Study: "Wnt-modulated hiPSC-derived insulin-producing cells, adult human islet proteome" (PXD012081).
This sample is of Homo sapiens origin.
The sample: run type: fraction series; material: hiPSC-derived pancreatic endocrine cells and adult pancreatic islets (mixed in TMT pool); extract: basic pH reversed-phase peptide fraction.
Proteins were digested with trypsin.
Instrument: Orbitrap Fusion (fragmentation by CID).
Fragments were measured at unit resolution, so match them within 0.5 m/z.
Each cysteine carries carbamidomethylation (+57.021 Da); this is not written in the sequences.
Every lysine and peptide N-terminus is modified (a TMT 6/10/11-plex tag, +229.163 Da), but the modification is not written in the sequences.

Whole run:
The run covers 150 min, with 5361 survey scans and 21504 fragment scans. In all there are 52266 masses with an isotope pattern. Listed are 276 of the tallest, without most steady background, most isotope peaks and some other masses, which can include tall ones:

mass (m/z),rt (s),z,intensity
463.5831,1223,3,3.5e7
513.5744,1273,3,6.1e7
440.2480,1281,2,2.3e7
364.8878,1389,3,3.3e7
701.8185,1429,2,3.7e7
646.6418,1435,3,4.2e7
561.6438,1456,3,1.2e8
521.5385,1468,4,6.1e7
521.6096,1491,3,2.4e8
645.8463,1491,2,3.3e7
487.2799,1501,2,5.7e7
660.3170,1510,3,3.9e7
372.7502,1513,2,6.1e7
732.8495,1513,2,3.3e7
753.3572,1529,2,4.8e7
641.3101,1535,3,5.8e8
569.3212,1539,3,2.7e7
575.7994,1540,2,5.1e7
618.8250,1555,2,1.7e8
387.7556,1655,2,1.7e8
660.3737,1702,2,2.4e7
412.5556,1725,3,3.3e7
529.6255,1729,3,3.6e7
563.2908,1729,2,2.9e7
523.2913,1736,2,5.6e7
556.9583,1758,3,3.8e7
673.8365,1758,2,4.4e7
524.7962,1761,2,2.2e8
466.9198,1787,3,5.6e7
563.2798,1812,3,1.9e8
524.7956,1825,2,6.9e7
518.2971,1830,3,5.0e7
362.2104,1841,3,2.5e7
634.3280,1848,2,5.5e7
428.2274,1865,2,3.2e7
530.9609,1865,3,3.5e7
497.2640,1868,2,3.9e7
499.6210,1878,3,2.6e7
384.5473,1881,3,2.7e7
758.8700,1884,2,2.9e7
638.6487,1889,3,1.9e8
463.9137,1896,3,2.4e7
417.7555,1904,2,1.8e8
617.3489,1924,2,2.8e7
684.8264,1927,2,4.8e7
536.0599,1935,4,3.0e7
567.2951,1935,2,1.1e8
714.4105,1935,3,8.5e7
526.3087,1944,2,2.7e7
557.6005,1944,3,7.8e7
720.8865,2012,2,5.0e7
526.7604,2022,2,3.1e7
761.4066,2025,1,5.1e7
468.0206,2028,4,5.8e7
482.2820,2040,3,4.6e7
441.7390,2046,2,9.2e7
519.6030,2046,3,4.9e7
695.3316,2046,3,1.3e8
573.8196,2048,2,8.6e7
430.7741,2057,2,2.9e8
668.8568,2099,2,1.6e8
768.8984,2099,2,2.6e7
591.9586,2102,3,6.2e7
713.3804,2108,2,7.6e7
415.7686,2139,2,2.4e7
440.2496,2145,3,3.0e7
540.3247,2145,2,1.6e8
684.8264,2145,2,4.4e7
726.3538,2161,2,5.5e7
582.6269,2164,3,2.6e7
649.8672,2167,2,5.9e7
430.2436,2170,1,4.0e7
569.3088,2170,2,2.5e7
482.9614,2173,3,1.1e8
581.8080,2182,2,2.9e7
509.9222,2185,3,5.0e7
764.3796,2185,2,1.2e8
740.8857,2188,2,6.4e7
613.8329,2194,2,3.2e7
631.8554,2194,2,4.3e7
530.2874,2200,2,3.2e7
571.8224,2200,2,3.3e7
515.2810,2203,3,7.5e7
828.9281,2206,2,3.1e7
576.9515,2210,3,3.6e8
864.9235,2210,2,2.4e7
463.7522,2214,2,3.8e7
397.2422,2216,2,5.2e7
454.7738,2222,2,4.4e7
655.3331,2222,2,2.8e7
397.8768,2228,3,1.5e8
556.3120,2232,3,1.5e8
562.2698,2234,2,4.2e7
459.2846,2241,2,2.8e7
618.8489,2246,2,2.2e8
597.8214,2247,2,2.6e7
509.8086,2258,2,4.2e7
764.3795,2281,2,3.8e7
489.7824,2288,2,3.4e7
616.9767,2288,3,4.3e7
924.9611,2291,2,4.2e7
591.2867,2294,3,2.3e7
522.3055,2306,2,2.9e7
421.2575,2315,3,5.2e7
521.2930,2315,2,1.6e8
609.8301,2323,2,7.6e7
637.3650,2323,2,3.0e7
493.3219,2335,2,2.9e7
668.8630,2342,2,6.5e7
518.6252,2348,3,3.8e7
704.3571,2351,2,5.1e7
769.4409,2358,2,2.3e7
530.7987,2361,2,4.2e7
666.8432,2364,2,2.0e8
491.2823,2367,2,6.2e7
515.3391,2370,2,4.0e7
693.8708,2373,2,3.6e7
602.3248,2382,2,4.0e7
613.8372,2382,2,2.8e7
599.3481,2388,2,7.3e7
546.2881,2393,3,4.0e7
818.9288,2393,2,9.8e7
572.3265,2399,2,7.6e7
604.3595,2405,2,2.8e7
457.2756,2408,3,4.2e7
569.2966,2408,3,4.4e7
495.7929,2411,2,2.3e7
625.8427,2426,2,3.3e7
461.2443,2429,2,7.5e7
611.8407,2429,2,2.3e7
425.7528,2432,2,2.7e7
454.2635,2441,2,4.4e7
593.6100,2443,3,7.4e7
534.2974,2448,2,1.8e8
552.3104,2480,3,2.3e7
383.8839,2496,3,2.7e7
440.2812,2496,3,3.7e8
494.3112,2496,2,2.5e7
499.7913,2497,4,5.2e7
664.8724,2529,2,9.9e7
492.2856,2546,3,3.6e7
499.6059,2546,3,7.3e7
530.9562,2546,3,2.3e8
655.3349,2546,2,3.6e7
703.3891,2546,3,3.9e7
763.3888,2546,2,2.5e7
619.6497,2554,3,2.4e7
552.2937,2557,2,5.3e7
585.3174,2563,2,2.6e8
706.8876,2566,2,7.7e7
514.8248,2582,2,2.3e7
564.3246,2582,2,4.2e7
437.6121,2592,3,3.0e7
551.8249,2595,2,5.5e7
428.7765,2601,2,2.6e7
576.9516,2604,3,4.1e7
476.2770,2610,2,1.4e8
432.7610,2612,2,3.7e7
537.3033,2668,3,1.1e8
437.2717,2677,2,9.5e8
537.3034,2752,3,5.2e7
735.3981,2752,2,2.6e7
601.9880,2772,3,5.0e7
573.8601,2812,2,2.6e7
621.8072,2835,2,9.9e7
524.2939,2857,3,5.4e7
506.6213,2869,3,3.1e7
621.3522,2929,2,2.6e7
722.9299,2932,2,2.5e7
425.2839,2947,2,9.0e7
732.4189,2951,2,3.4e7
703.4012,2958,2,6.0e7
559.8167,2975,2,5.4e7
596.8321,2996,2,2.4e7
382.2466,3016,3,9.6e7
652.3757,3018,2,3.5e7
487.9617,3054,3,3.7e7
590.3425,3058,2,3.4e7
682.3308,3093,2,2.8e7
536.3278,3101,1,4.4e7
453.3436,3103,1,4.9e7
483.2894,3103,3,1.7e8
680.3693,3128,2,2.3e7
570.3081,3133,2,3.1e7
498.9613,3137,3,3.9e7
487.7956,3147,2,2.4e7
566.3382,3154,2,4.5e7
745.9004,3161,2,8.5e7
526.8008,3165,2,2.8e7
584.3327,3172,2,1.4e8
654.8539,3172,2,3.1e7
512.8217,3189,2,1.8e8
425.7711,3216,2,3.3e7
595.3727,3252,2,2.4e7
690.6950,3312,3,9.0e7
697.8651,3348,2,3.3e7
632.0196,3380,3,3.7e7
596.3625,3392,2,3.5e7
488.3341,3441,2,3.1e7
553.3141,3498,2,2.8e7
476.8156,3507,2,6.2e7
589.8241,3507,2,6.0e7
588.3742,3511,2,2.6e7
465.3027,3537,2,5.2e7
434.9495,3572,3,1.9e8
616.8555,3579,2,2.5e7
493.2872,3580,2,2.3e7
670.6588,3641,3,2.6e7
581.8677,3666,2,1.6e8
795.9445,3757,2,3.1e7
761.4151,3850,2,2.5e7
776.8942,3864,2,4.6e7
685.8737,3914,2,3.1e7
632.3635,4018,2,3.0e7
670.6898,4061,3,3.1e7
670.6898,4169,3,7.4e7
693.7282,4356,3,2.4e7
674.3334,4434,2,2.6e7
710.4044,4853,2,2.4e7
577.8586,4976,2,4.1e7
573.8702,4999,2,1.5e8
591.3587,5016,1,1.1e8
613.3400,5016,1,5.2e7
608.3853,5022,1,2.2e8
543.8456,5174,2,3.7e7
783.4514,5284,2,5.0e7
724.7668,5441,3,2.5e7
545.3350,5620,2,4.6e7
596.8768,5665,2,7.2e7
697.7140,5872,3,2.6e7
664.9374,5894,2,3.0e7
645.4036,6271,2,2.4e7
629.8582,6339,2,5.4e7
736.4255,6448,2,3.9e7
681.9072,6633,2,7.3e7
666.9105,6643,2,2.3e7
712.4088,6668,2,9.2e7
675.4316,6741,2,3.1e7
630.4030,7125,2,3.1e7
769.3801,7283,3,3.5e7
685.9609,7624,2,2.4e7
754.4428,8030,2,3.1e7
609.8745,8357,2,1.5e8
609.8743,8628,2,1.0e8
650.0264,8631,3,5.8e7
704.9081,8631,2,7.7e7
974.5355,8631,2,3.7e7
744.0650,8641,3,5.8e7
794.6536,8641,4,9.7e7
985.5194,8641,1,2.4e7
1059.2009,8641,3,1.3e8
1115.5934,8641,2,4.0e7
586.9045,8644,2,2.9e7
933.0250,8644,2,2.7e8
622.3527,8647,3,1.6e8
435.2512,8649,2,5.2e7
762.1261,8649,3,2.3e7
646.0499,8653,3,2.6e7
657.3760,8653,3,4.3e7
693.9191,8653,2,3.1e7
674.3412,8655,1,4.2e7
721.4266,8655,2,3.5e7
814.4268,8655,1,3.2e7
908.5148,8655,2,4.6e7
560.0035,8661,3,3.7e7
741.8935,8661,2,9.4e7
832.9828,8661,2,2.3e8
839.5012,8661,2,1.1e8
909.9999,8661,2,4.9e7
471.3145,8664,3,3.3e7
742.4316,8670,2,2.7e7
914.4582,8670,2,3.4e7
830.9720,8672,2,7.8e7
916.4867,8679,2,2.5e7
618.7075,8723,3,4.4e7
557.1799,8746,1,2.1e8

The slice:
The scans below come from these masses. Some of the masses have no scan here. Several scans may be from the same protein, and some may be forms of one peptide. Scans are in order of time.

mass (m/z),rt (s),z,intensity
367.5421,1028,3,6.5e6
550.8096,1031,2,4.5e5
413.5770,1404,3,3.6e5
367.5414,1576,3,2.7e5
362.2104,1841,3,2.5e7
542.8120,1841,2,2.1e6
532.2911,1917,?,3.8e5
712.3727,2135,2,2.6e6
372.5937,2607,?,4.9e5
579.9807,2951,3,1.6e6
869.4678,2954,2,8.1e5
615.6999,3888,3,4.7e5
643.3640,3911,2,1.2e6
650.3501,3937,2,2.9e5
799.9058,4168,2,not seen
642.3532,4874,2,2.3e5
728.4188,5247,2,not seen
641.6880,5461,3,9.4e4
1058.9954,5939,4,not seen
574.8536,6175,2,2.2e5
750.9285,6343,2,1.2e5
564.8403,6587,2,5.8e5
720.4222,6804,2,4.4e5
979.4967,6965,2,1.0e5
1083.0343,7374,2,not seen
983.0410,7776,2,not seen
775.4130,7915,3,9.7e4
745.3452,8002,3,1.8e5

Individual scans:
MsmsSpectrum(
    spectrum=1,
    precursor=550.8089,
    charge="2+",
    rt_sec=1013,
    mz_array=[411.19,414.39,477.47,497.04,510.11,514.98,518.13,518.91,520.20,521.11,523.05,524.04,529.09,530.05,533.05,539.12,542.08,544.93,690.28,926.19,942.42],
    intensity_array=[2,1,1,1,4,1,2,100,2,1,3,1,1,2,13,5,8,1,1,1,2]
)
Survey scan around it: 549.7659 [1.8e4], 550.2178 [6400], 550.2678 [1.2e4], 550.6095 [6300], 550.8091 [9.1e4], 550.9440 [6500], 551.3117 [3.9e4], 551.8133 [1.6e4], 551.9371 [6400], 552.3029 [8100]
Top hit: AIM(ox)EHVR
Confidence in the match: high, 90%
Source protein: Carboxypeptidase A2 (CPA2, P48052)
Fragment ions: {"411.19": "y3", "523.05": "y4-NH3", "533.05": "a3", "524.04": "y4-NH3 13C"}

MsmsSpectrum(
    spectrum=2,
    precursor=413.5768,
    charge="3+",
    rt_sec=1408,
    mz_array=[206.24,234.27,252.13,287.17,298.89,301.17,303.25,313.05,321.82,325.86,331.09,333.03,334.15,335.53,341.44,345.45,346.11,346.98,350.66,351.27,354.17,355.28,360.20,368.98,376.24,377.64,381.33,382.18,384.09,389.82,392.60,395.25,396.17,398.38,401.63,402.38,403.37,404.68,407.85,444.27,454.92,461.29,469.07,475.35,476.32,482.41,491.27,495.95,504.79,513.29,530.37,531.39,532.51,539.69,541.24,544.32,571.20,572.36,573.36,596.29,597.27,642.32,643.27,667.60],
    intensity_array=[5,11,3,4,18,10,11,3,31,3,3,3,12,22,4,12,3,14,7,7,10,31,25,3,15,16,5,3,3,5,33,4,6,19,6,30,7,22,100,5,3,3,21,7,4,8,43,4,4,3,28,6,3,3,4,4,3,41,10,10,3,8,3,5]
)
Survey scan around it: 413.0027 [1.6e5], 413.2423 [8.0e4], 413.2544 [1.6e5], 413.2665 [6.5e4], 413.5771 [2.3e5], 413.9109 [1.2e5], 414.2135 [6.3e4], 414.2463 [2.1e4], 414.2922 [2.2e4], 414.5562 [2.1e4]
Top hit: TLQHNLAGR
Confidence in the match: very high, 98%
Source protein: UDP-sugar transporter protein SLC35A5 (SLC35A5, Q9BS91)
Fragment ions: {"303.25": "y3", "530.37": "y5", "334.15": "y6(2+)", "398.38": "y7(2+)", "444.27": "b2", "572.36": "b3", "355.28": "b4(2+)", "469.07": "b6(2+)", "407.85": "precursor-H2O(3+)", "531.39": "y5 13C", "573.36": "b3 13C"}

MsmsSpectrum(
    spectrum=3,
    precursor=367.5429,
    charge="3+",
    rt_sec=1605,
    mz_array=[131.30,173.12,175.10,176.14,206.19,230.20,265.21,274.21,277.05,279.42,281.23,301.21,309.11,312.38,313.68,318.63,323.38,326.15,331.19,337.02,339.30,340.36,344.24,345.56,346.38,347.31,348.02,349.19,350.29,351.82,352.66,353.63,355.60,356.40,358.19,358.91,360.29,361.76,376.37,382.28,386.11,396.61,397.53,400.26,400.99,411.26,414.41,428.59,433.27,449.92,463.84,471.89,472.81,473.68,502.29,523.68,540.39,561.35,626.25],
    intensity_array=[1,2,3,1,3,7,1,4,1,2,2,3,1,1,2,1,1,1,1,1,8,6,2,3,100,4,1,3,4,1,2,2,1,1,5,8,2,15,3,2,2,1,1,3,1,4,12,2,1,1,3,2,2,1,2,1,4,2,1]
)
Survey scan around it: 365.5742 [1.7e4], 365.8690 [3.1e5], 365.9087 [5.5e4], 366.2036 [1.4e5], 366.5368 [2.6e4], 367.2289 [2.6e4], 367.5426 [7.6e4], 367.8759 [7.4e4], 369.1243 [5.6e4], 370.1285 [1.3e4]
Top hit: AIM(ox)EHVR
Confidence in the match: high, 95%
Source protein: Carboxypeptidase A2 (CPA2, P48052)
Fragment ions: {"175.10": "y1", "274.21": "y2", "411.26": "y3", "206.19": "y3(2+)", "540.39": "y4", "301.21": "b1", "463.84": "b6(2+)", "414.41": "b5(2+) or b2", "361.76": "precursor-H2O(3+)"}

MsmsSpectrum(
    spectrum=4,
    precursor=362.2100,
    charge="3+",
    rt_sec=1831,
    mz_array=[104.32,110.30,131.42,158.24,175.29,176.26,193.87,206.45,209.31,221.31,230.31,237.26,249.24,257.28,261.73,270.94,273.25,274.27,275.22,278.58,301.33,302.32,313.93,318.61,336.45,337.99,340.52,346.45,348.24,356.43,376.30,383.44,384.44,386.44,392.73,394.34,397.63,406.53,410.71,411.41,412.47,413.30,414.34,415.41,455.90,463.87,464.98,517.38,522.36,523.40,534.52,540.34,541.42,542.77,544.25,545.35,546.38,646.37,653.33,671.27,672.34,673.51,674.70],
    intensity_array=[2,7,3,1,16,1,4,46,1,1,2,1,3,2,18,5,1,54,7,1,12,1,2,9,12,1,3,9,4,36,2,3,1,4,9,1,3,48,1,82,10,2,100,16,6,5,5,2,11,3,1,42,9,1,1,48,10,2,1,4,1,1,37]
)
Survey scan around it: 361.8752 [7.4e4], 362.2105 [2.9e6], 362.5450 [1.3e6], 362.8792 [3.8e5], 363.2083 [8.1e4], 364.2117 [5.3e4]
Against scan 3, the neutral mass is about 16.00 Da lighter. Shared peaks include that scan's b1, y1, y2, y3, y3(2+) and y4. Moved by the same mass, divided by the ion's charge: that scan's b6(2+) to 455.90.
Top hit: AIMEHVR
Confidence in the match: very high, 99%
Source protein: Carboxypeptidase A2 (CPA2, P48052)
Fragment ions: {"175.29": "y1", "274.27": "y2", "411.41": "y3", "206.45": "y3(2+)", "540.34": "y4", "270.94": "y4(2+)", "671.27": "y5", "336.45": "y5(2+)", "392.73": "y6(2+)", "301.33": "b1", "414.34": "b2", "545.35": "b3", "674.70": "b4", "406.53": "b5(2+)", "455.90": "b6(2+)", "522.36": "y4-H2O", "261.73": "y4-H2O(2+)", "386.44": "a2", "356.43": "precursor-H2O(3+)", "110.30": "Imm-H", "412.47": "y3 13C", "415.41": "b2 13C", "541.42": "y4 13C", "546.38": "b3 13C", "672.34": "y5 13C"}

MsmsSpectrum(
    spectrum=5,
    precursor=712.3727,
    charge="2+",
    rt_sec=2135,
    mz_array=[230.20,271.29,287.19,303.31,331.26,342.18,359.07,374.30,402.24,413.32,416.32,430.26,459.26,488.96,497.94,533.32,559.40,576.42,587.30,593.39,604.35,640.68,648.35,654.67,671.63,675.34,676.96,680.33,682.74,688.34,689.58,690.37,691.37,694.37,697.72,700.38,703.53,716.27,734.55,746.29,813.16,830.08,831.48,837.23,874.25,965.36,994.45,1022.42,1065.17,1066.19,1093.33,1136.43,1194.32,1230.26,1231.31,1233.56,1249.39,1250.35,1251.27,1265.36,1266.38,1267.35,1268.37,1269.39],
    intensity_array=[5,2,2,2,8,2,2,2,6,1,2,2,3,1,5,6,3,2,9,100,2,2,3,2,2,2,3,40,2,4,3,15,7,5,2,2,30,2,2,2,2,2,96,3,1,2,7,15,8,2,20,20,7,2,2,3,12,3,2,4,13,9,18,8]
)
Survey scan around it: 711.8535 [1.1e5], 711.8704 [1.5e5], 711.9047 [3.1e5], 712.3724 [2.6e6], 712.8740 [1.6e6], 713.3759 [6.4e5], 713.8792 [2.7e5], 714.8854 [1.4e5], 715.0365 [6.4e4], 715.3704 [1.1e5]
Top hit: TAGQEDYAAIR
Confidence in the match: very high, 99%
Source protein: Ras-related protein Ral-A (RALA, P11233) (or a close relative)
Fragment ions: {"359.07": "y3", "430.26": "y4", "593.39": "y5", "837.23": "y7", "965.36": "y8", "1022.42": "y9", "1093.33": "y10", "331.26": "b1", "402.24": "b2", "459.26": "b3", "587.30": "b4", "716.27": "b5", "831.48": "b6", "994.45": "b7", "1065.17": "b8", "1136.43": "b9", "1249.39": "b10", "271.29": "y2-NH3", "690.37": "y6-H2O", "303.31": "a1", "559.40": "a4", "688.34": "a5", "703.53": "precursor-H2O(2+)", "1066.19": "b8 13C", "1250.35": "b10 13C"}

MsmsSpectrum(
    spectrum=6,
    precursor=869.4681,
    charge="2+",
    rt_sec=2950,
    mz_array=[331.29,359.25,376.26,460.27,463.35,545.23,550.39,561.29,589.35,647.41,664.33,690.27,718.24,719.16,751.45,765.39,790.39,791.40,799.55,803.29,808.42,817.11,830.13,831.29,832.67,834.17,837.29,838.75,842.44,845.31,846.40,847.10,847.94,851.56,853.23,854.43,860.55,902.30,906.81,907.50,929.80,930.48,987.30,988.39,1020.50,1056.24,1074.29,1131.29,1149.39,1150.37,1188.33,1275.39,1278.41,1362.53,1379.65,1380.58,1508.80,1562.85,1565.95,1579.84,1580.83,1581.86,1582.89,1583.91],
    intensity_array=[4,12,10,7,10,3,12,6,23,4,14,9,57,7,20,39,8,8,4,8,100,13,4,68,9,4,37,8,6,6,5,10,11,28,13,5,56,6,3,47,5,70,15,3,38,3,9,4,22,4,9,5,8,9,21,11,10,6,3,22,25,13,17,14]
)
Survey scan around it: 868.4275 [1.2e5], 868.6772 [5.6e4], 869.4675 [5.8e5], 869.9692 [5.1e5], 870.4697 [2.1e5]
Top hit: ETEELVGSNSSK
Confidence in the match: very high, 99%
Source protein: Serine/threonine-protein phosphatase 4 regulatory subunit 2 (PPP4R2, Q9NY27)
Fragment ions: {"376.26": "y1", "463.35": "y2", "550.39": "y3", "664.33": "y4", "751.45": "y5", "808.42": "y6", "907.50": "y7", "1020.50": "y8", "1149.39": "y9", "1278.41": "y10", "1379.65": "y11", "359.25": "b1", "460.27": "b2", "589.35": "b3", "718.24": "b4", "831.29": "b5", "930.48": "b6", "987.30": "b7", "1074.29": "b8", "1188.33": "b9", "1275.39": "b10", "1362.53": "b11", "647.41": "y4-NH3", "790.39": "y6-H2O", "331.29": "a1", "561.29": "a3", "803.29": "a5", "690.27": "a4 or y11(2+)", "860.55": "precursor-H2O(2+)", "719.16": "b4 13C", "988.39": "b7 13C", "1150.37": "y9 13C", "1380.58": "y11 13C"}

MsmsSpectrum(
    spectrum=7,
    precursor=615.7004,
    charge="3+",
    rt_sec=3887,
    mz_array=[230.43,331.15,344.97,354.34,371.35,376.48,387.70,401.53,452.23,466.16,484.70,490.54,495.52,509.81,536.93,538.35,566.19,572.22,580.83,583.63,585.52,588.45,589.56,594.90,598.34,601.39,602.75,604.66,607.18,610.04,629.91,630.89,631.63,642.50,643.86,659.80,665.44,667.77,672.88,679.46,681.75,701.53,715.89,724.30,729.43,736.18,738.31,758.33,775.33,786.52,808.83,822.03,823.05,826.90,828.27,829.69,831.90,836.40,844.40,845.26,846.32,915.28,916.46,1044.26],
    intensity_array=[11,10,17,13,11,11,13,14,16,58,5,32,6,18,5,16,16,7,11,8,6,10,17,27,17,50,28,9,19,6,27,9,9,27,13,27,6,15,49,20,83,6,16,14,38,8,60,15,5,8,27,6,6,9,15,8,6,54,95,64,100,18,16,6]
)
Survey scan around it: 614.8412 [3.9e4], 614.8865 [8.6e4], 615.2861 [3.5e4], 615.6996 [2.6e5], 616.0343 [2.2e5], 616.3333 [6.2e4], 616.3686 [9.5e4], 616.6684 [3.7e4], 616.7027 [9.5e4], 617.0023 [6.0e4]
Top hit: TKIESGEGTIPVR
Confidence in the match: very high, 99%
Source protein: Double-stranded RNA-specific editase 1 (ADARB1, P78563)
Fragment ions: {"371.35": "y3", "585.52": "y5", "642.50": "y6", "828.27": "y8", "758.33": "y12(2+)", "331.15": "b1", "344.97": "b2(2+)", "401.53": "b3(2+)", "602.75": "b7(2+)", "681.75": "b9(2+)", "738.31": "b10(2+)", "786.52": "b11(2+)", "836.40": "b12(2+)", "466.16": "b4(2+) or y4-H2O", "610.04": "precursor-H2O(3+)"}

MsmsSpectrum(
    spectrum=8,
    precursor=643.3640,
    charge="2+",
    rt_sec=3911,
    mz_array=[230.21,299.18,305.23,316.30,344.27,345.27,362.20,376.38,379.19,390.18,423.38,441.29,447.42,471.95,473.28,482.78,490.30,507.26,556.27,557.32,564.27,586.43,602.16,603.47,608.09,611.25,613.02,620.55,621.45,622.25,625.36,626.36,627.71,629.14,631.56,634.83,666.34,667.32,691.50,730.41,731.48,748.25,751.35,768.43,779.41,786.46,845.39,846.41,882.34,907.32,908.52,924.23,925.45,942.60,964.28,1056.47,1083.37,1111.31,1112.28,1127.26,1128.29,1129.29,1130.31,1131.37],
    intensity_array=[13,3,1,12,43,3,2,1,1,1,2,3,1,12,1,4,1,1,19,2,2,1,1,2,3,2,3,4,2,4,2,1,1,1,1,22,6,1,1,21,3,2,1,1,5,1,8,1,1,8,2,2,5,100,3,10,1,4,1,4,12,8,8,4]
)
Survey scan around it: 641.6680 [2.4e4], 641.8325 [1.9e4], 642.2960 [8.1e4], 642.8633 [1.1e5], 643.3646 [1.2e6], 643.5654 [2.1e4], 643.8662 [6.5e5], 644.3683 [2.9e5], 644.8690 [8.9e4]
Top hit: NPPQLQGFR
Confidence in the match: very high, 99%
Source protein: Signal transducer and activator of transcription 2 (STAT2, P52630)
Fragment ions: {"845.39": "y7", "942.60": "y8", "471.95": "y8(2+)", "344.27": "b1", "441.29": "b2", "666.34": "b4", "779.41": "b5", "907.32": "b6", "362.20": "y3-NH3", "730.41": "y6-H2O", "925.45": "y8-NH3", "316.30": "a1", "667.32": "b4 13C", "846.41": "y7 13C", "908.52": "b6 13C"}

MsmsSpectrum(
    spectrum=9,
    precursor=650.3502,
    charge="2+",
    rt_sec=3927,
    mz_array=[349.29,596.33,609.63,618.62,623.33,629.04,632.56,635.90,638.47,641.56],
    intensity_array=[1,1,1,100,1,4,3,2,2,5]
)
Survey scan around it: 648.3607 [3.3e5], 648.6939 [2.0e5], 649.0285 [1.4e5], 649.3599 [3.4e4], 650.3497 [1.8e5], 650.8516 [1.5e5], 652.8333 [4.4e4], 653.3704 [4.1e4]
Top hit: FM(ox)VSTAVGSR
Confidence in the match: low, 60%
Alternative assignments: none of these (low, 40%)
Source protein: Supervillin (SVIL, O95425), if the peptide is right
Fragment ions: {"641.56": "precursor-H2O(2+)"}

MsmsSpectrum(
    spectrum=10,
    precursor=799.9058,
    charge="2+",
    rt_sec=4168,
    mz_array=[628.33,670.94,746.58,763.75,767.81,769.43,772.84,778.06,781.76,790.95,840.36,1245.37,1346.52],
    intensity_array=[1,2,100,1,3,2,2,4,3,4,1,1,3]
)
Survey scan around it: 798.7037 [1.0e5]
Top hit: no confident match

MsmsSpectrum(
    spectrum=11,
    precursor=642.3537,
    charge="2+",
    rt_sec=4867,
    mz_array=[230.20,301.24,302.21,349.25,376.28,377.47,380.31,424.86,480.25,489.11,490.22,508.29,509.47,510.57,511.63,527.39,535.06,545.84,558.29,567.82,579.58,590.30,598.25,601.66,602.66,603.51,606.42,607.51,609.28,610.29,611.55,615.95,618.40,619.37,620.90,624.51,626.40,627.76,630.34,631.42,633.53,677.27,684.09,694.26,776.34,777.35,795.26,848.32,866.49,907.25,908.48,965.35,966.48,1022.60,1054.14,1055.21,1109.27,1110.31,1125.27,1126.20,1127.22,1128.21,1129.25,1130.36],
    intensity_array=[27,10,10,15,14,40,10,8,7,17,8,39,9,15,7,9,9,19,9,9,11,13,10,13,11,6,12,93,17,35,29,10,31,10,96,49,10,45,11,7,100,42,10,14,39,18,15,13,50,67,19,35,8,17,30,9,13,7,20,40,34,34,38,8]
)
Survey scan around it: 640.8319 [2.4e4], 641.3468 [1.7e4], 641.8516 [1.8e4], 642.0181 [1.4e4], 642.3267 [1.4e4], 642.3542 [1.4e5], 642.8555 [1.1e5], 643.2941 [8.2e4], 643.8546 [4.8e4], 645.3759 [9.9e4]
Top hit: FMVSTAVGSR
Confidence in the match: very high, 99%
Source protein: Supervillin (SVIL, O95425)
Fragment ions: {"489.11": "y5", "590.30": "y6", "677.27": "y7", "776.34": "y8", "907.25": "y9", "508.29": "b2", "607.51": "b3", "694.26": "b4", "795.26": "b5", "866.49": "b6", "965.35": "b7", "1022.60": "b8", "302.21": "y3-NH3", "848.32": "b6-H2O", "349.25": "a1", "480.25": "a2", "633.53": "precursor-H2O(2+)", "509.47": "b2 13C", "966.48": "b7 13C"}

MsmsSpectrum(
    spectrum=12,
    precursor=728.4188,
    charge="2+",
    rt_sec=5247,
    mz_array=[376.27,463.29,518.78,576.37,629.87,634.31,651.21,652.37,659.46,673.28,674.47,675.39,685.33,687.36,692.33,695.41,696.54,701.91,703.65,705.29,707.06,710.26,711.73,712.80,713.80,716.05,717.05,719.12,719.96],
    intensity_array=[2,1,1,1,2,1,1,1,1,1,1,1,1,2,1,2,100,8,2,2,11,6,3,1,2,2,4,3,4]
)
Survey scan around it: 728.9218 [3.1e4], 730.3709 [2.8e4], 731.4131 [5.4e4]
Top hit: ATTMM(ox)VLSK
Confidence in the match: moderate, 80%
Alternative assignments: ATTM(ox)MVLSK (very low, 10%)
Source protein: Asparaginyl-tRNA synthetase (NARS2, Q96I59)
Fragment ions (top candidate): none made

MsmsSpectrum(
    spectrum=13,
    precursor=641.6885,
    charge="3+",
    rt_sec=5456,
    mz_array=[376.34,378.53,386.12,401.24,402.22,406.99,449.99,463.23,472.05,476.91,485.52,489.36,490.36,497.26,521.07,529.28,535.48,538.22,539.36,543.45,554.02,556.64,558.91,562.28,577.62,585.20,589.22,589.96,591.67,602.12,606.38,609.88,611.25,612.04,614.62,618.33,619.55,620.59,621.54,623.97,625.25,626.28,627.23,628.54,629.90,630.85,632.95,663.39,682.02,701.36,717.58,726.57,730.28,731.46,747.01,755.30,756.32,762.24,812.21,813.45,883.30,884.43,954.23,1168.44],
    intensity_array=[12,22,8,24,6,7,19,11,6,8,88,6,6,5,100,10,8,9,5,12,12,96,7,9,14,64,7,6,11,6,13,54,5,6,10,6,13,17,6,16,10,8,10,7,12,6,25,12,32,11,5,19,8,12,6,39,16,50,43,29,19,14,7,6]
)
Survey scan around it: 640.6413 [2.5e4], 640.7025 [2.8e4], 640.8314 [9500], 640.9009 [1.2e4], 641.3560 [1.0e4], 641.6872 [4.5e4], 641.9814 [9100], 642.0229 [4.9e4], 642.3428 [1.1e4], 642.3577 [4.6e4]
Top hit: VTLVQQAAAGPEGAPER
Confidence in the match: very high, 99%
Source protein: Zinc finger protein GLI4 (GLI4, P10075)
Fragment ions: {"401.24": "y3", "472.05": "y4", "529.28": "y5", "755.30": "y7", "812.21": "y8", "406.99": "y8(2+)", "883.30": "y9", "954.23": "y10", "577.62": "y12(2+)", "543.45": "b3", "485.52": "b7(2+)", "521.07": "b8(2+)", "556.64": "b9(2+)", "1168.44": "b10", "585.20": "b10(2+)", "726.57": "b13(2+)", "762.24": "b14(2+)", "682.02": "y14-H2O(2+)", "756.32": "y7 13C"}

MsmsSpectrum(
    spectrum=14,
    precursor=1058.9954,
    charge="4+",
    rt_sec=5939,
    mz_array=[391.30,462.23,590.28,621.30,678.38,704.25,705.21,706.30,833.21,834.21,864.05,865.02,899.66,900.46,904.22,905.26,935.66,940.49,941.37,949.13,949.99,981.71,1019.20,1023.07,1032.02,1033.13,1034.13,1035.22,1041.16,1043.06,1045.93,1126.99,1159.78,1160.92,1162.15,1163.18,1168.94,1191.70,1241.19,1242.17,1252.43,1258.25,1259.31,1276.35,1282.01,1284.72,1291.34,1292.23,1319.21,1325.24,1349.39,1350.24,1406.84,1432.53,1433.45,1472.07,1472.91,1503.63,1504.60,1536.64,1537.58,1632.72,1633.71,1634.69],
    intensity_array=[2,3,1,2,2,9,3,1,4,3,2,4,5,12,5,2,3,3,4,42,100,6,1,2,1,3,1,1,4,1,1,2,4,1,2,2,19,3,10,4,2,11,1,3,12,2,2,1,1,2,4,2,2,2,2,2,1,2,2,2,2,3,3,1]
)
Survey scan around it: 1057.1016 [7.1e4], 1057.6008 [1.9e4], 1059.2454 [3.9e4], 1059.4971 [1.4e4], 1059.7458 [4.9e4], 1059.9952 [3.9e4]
Top hit: AKQEPEVNGGSGDAVPSGNEVSENMEEEAENQAESR
Confidence in the match: very high, 99%
Source protein: Nuclear autoantigenic sperm protein (NASP, P49321)
Fragment ions: {"462.23": "y4", "704.25": "y6", "904.22": "y8", "1536.64": "y13", "1168.94": "y21(2+)", "900.46": "b14(2+)", "949.99": "b15(2+)", "1191.70": "b20(2+)", "1241.19": "b21(2+)", "1284.72": "b22(2+)", "1349.39": "b23(2+)", "705.21": "y6 13C", "905.26": "y8 13C", "1537.58": "y13 13C"}

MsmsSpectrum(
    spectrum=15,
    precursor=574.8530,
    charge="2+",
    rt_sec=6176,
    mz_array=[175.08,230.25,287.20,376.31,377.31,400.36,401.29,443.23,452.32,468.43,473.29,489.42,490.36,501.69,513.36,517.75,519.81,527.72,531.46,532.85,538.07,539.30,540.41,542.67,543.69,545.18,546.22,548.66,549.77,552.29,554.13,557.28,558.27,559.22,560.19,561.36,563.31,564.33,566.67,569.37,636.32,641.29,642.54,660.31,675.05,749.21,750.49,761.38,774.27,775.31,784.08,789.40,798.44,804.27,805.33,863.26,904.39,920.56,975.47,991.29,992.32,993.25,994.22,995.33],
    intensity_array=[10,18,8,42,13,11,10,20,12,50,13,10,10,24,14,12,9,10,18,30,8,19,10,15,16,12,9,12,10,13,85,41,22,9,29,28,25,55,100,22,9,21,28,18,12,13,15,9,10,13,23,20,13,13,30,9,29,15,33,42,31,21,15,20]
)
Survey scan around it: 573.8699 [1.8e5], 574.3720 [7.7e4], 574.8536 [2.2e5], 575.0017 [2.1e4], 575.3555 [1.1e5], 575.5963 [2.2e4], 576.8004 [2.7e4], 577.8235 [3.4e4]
Top hit: GILQYVAR
Confidence in the match: high, 90%
Source protein: Spermatogenesis-associated protein 20 (SPATA20, Q8TB22)
Fragment ions: {"175.08": "y1", "636.32": "y5", "287.20": "b1", "400.36": "b2", "513.36": "b3", "641.29": "b4", "566.67": "precursor-NH3(2+)"}

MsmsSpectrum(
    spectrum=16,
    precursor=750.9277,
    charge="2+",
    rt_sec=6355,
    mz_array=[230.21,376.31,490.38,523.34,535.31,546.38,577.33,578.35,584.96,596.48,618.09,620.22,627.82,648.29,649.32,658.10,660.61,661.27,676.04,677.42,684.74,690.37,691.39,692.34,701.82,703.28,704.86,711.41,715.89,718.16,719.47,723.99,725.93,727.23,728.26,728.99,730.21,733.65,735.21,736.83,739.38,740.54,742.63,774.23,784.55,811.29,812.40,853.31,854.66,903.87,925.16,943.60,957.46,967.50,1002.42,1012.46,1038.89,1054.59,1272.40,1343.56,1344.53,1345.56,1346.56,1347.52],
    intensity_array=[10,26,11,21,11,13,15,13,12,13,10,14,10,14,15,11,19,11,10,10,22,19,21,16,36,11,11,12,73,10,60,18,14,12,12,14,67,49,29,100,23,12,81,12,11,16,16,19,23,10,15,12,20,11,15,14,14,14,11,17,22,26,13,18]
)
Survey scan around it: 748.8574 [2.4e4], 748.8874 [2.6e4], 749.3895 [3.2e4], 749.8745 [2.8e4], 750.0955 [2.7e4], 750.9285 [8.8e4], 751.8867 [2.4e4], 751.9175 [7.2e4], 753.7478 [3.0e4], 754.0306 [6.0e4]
Top hit: SMSLYLSNK
Confidence in the match: high, 90%
Source protein: Conserved oligomeric Golgi complex subunit 3 (COG3, Q96JB2)
Fragment ions: {"376.31": "y1", "490.38": "y2", "577.33": "y3", "690.37": "y4", "853.31": "y5", "535.31": "b3", "648.29": "b4", "811.29": "b5"}

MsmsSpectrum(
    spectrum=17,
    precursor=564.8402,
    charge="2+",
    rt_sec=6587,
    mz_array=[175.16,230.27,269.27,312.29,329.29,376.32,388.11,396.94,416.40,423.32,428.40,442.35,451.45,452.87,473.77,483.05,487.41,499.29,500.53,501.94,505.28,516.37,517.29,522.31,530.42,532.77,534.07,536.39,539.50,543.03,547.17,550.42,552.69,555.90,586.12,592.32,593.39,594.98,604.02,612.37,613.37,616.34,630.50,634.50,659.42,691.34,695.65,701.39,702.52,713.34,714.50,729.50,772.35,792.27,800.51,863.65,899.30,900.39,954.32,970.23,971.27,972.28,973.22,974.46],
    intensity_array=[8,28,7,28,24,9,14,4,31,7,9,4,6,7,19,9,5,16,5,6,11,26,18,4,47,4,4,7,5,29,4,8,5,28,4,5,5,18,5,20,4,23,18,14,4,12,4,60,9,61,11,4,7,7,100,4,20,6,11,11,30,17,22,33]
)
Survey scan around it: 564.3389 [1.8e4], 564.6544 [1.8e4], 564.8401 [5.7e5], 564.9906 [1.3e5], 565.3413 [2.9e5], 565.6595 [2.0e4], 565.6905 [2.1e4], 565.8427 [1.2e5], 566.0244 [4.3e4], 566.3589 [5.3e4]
Top hit: WTLAVPGR
Confidence in the match: very high, 99%
Source protein: Guanine nucleotide-binding protein subunit beta-like protein 1 (GNB1L, Q9BYB4)
Fragment ions: {"175.16": "y1", "329.29": "y3", "428.40": "y4", "713.34": "y7", "416.40": "b1", "517.29": "b2", "630.50": "b3", "701.39": "b4", "800.51": "b5", "388.11": "a1", "499.29": "y5 or b2-H2O", "612.37": "y6 or b3-H2O", "555.90": "precursor-H2O(2+)", "702.52": "b4 13C", "714.50": "y7 13C"}

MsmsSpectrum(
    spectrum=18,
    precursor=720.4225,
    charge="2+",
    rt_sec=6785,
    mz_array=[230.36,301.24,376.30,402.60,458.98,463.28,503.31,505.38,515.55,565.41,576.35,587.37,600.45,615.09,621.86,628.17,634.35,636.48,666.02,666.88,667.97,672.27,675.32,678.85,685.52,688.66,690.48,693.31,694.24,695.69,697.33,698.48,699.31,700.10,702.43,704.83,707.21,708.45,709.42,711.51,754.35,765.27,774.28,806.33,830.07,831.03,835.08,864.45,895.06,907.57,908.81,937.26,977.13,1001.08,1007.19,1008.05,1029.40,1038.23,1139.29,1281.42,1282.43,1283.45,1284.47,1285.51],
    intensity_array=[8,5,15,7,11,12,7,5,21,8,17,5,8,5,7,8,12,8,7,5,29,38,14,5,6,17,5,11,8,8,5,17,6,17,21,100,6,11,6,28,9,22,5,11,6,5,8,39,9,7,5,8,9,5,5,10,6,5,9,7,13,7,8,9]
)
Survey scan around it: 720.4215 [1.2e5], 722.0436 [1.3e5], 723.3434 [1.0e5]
Top hit: ATTMMVLSK
Confidence in the match: very high, 99%
Source protein: Asparaginyl-tRNA synthetase (NARS2, Q96I59)
Fragment ions: {"376.30": "y1", "463.28": "y2", "576.35": "y3", "675.32": "y4", "806.33": "y5", "301.24": "b1", "503.31": "b3", "634.35": "b4", "765.27": "b5", "864.45": "b6", "711.51": "precursor-H2O(2+)"}

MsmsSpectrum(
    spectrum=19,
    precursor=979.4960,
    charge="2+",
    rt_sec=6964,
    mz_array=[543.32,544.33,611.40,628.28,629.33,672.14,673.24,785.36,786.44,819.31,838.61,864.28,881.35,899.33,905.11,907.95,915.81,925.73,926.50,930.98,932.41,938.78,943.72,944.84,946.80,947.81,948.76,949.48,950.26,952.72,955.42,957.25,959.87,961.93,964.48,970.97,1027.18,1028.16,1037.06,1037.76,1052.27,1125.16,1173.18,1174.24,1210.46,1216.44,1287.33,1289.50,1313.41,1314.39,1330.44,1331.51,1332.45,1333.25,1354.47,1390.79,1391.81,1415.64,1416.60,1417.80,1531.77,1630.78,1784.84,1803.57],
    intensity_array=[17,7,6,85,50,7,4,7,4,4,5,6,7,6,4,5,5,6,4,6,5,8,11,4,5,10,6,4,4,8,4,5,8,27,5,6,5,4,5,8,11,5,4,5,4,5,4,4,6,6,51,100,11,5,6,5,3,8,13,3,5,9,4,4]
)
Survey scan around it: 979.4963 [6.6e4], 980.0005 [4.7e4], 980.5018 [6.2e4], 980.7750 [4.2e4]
Top hit: VVDEINQGMDPINER
Confidence in the match: high, 90%
Source protein: Structural maintenance of chromosomes protein 5 (SMC5, Q8IY18)
Fragment ions: {"628.28": "y5", "1415.64": "y12", "543.32": "b3", "672.14": "b4", "785.36": "b5", "899.33": "b6", "1330.44": "b10", "881.35": "b6-H2O", "1313.41": "b10-NH3", "544.33": "b3 13C", "673.24": "b4 13C", "1314.39": "b10-NH3 13C"}

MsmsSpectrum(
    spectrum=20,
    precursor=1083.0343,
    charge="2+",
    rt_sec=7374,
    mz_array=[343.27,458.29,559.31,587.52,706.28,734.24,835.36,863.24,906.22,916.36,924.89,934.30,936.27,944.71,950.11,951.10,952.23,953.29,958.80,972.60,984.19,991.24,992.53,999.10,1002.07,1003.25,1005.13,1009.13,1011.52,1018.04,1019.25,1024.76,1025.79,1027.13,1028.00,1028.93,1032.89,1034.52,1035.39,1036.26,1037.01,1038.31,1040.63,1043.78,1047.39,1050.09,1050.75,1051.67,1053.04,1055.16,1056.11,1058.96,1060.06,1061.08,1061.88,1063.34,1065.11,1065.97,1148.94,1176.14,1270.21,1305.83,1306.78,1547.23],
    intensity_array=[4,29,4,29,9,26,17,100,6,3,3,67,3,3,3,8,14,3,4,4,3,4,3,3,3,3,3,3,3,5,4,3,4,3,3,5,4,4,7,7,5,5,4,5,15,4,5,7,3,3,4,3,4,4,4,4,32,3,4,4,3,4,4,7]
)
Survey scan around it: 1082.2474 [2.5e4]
Top hit: no confident match

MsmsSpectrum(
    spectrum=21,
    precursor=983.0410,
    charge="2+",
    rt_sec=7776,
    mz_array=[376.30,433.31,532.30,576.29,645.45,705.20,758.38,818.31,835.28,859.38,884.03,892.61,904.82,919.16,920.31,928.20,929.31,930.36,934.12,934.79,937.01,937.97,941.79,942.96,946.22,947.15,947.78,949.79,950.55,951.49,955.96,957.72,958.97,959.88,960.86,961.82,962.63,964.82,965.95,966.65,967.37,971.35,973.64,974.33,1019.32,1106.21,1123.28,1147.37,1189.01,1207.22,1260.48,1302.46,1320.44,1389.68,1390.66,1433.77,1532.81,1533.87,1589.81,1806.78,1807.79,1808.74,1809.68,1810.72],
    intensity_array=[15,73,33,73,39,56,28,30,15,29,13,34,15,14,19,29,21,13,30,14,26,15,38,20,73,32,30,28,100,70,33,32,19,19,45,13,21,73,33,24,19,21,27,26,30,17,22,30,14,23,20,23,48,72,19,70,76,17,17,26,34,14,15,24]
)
Top hit: GSSDELQCTLLVGK
Confidence in the match: very high, 99%
Source protein: RIMS-binding protein 2 (RIMBP2, O15034)
Fragment ions: {"376.30": "y1", "532.30": "y3", "645.45": "y4", "758.38": "y5", "859.38": "y6", "1019.32": "y7", "1147.37": "y8", "1260.48": "y9", "1389.68": "y10", "576.29": "b4", "705.20": "b5", "818.31": "b6", "946.22": "b7", "1106.21": "b8", "1207.22": "b9", "1320.44": "b10", "1433.77": "b11", "1532.81": "b12", "1589.81": "b13", "1302.46": "b10-H2O", "433.31": "y2 or a3", "947.15": "b7 13C", "1390.66": "y10 13C", "1533.87": "b12 13C"}

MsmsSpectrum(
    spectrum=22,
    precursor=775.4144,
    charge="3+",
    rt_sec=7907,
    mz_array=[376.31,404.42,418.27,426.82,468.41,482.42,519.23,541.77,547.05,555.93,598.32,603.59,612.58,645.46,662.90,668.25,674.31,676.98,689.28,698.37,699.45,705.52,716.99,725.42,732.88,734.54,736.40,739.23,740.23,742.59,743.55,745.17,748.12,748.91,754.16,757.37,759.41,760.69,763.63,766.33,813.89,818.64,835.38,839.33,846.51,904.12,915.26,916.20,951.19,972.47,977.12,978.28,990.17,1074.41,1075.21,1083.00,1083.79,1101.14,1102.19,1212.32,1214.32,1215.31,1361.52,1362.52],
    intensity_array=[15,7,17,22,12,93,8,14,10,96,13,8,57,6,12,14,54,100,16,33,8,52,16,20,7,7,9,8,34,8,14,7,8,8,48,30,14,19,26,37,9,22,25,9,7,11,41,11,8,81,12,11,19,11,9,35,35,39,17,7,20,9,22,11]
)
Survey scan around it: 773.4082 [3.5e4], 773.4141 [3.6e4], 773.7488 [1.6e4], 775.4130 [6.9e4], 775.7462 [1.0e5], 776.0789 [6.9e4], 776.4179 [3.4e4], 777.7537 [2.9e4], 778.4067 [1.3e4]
Top hit: GILGQHQFLEGPEGIENTR
Confidence in the match: very high, 99%
Source protein: Integrin alpha-2 (ITGA2, P17301)
Fragment ions: {"519.23": "y4", "689.28": "y6", "915.26": "y8", "972.47": "y9", "1214.32": "y11", "1361.52": "y12", "813.89": "y14(2+)", "698.37": "b5", "835.38": "b6", "418.27": "b6(2+)", "482.42": "b7(2+)", "555.93": "b8(2+)", "612.58": "b9(2+)", "676.98": "b10(2+)", "705.52": "b11(2+)", "754.16": "b12(2+)", "818.64": "b13(2+)", "736.40": "y13-H2O(2+)", "699.45": "b5 13C", "916.20": "y8 13C", "1215.31": "y11 13C", "1362.52": "y12 13C"}

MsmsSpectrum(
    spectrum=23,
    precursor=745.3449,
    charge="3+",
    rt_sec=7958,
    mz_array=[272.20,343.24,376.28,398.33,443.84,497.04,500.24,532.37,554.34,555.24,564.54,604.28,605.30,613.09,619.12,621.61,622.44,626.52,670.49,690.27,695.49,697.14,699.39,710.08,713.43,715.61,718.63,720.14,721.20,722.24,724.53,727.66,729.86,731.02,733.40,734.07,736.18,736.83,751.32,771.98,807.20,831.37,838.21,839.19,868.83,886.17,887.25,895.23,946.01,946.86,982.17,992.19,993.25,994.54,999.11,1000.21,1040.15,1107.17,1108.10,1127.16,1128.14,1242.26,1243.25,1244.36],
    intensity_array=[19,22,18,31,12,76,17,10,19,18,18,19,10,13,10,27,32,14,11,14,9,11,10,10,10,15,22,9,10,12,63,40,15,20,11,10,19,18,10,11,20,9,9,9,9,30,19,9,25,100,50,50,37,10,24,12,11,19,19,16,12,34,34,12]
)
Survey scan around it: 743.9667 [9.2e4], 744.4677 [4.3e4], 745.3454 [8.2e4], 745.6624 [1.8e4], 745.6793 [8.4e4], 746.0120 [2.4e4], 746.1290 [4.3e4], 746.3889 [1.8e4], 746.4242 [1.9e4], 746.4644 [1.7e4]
Top hit: AYDCM(ox)LQDPGSFNFAPR
Confidence in the match: very high, 99%
Source protein: Supervillin (SVIL, O95425)
Fragment ions: {"604.28": "y5", "751.32": "y6", "376.28": "y6(2+)", "838.21": "y7", "895.23": "y8", "992.19": "y9", "497.04": "y9(2+)", "1107.17": "y10", "554.34": "y10(2+)", "886.17": "b5", "999.11": "b6", "1127.16": "b7", "1242.26": "b8", "621.61": "b8(2+)", "946.86": "b14(2+)", "982.17": "b15(2+)", "721.20": "b4-H2O", "605.30": "y5 13C", "887.25": "b5 13C", "993.25": "y9 13C", "1000.21": "b6 13C", "1128.14": "b7 13C"}

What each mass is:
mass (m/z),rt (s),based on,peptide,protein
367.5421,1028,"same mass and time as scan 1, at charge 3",AIM(ox)EHVR,CPA2
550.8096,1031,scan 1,AIM(ox)EHVR,CPA2
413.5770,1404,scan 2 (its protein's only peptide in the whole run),TLQHNLAGR,SLC35A5 (rests on one peptide)
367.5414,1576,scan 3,AIM(ox)EHVR,CPA2
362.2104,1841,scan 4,AIMEHVR,CPA2
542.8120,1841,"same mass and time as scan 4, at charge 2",AIMEHVR,CPA2
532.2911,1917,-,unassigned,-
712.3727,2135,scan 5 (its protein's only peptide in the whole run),TAGQEDYAAIR,RALA (or a close relative) (rests on one peptide)
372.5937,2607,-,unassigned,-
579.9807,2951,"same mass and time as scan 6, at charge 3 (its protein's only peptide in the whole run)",ETEELVGSNSSK,PPP4R2 (rests on one peptide)
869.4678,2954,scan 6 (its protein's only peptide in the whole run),ETEELVGSNSSK,PPP4R2 (rests on one peptide)
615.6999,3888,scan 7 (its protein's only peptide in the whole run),TKIESGEGTIPVR,ADARB1 (rests on one peptide)
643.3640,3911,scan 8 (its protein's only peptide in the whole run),NPPQLQGFR,STAT2 (rests on one peptide)
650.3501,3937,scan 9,FM(ox)VSTAVGSR (uncertain),"SVIL, if the peptide is right"
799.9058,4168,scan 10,unassigned,-
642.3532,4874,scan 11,FMVSTAVGSR,SVIL
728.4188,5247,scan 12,ATTMM(ox)VLSK (site uncertain),NARS2
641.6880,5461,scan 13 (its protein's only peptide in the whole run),VTLVQQAAAGPEGAPER,GLI4 (rests on one peptide)
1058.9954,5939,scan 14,AKQEPEVNGGSGDAVPSGNEVSENMEEEAENQAESR,NASP
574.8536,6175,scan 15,GILQYVAR,SPATA20
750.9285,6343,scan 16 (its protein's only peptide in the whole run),SMSLYLSNK,COG3 (rests on one peptide)
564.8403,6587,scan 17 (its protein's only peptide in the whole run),WTLAVPGR,GNB1L (rests on one peptide)
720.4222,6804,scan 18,ATTMMVLSK,NARS2
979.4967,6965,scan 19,VVDEINQGMDPINER,SMC5
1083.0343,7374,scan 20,unassigned,-
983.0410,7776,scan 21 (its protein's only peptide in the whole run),GSSDELQCTLLVGK,RIMBP2 (rests on one peptide)
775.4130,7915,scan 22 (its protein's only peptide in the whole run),GILGQHQFLEGPEGIENTR,ITGA2 (rests on one peptide)
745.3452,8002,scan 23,AYDCM(ox)LQDPGSFNFAPR,SVIL

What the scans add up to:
- Scans 11 and 23: 2 peptides of Supervillin (SVIL, O95425). These scans cover residues 1787-1796 and 1986-2002 of its 2214 residues. Scan 9 may belong here too.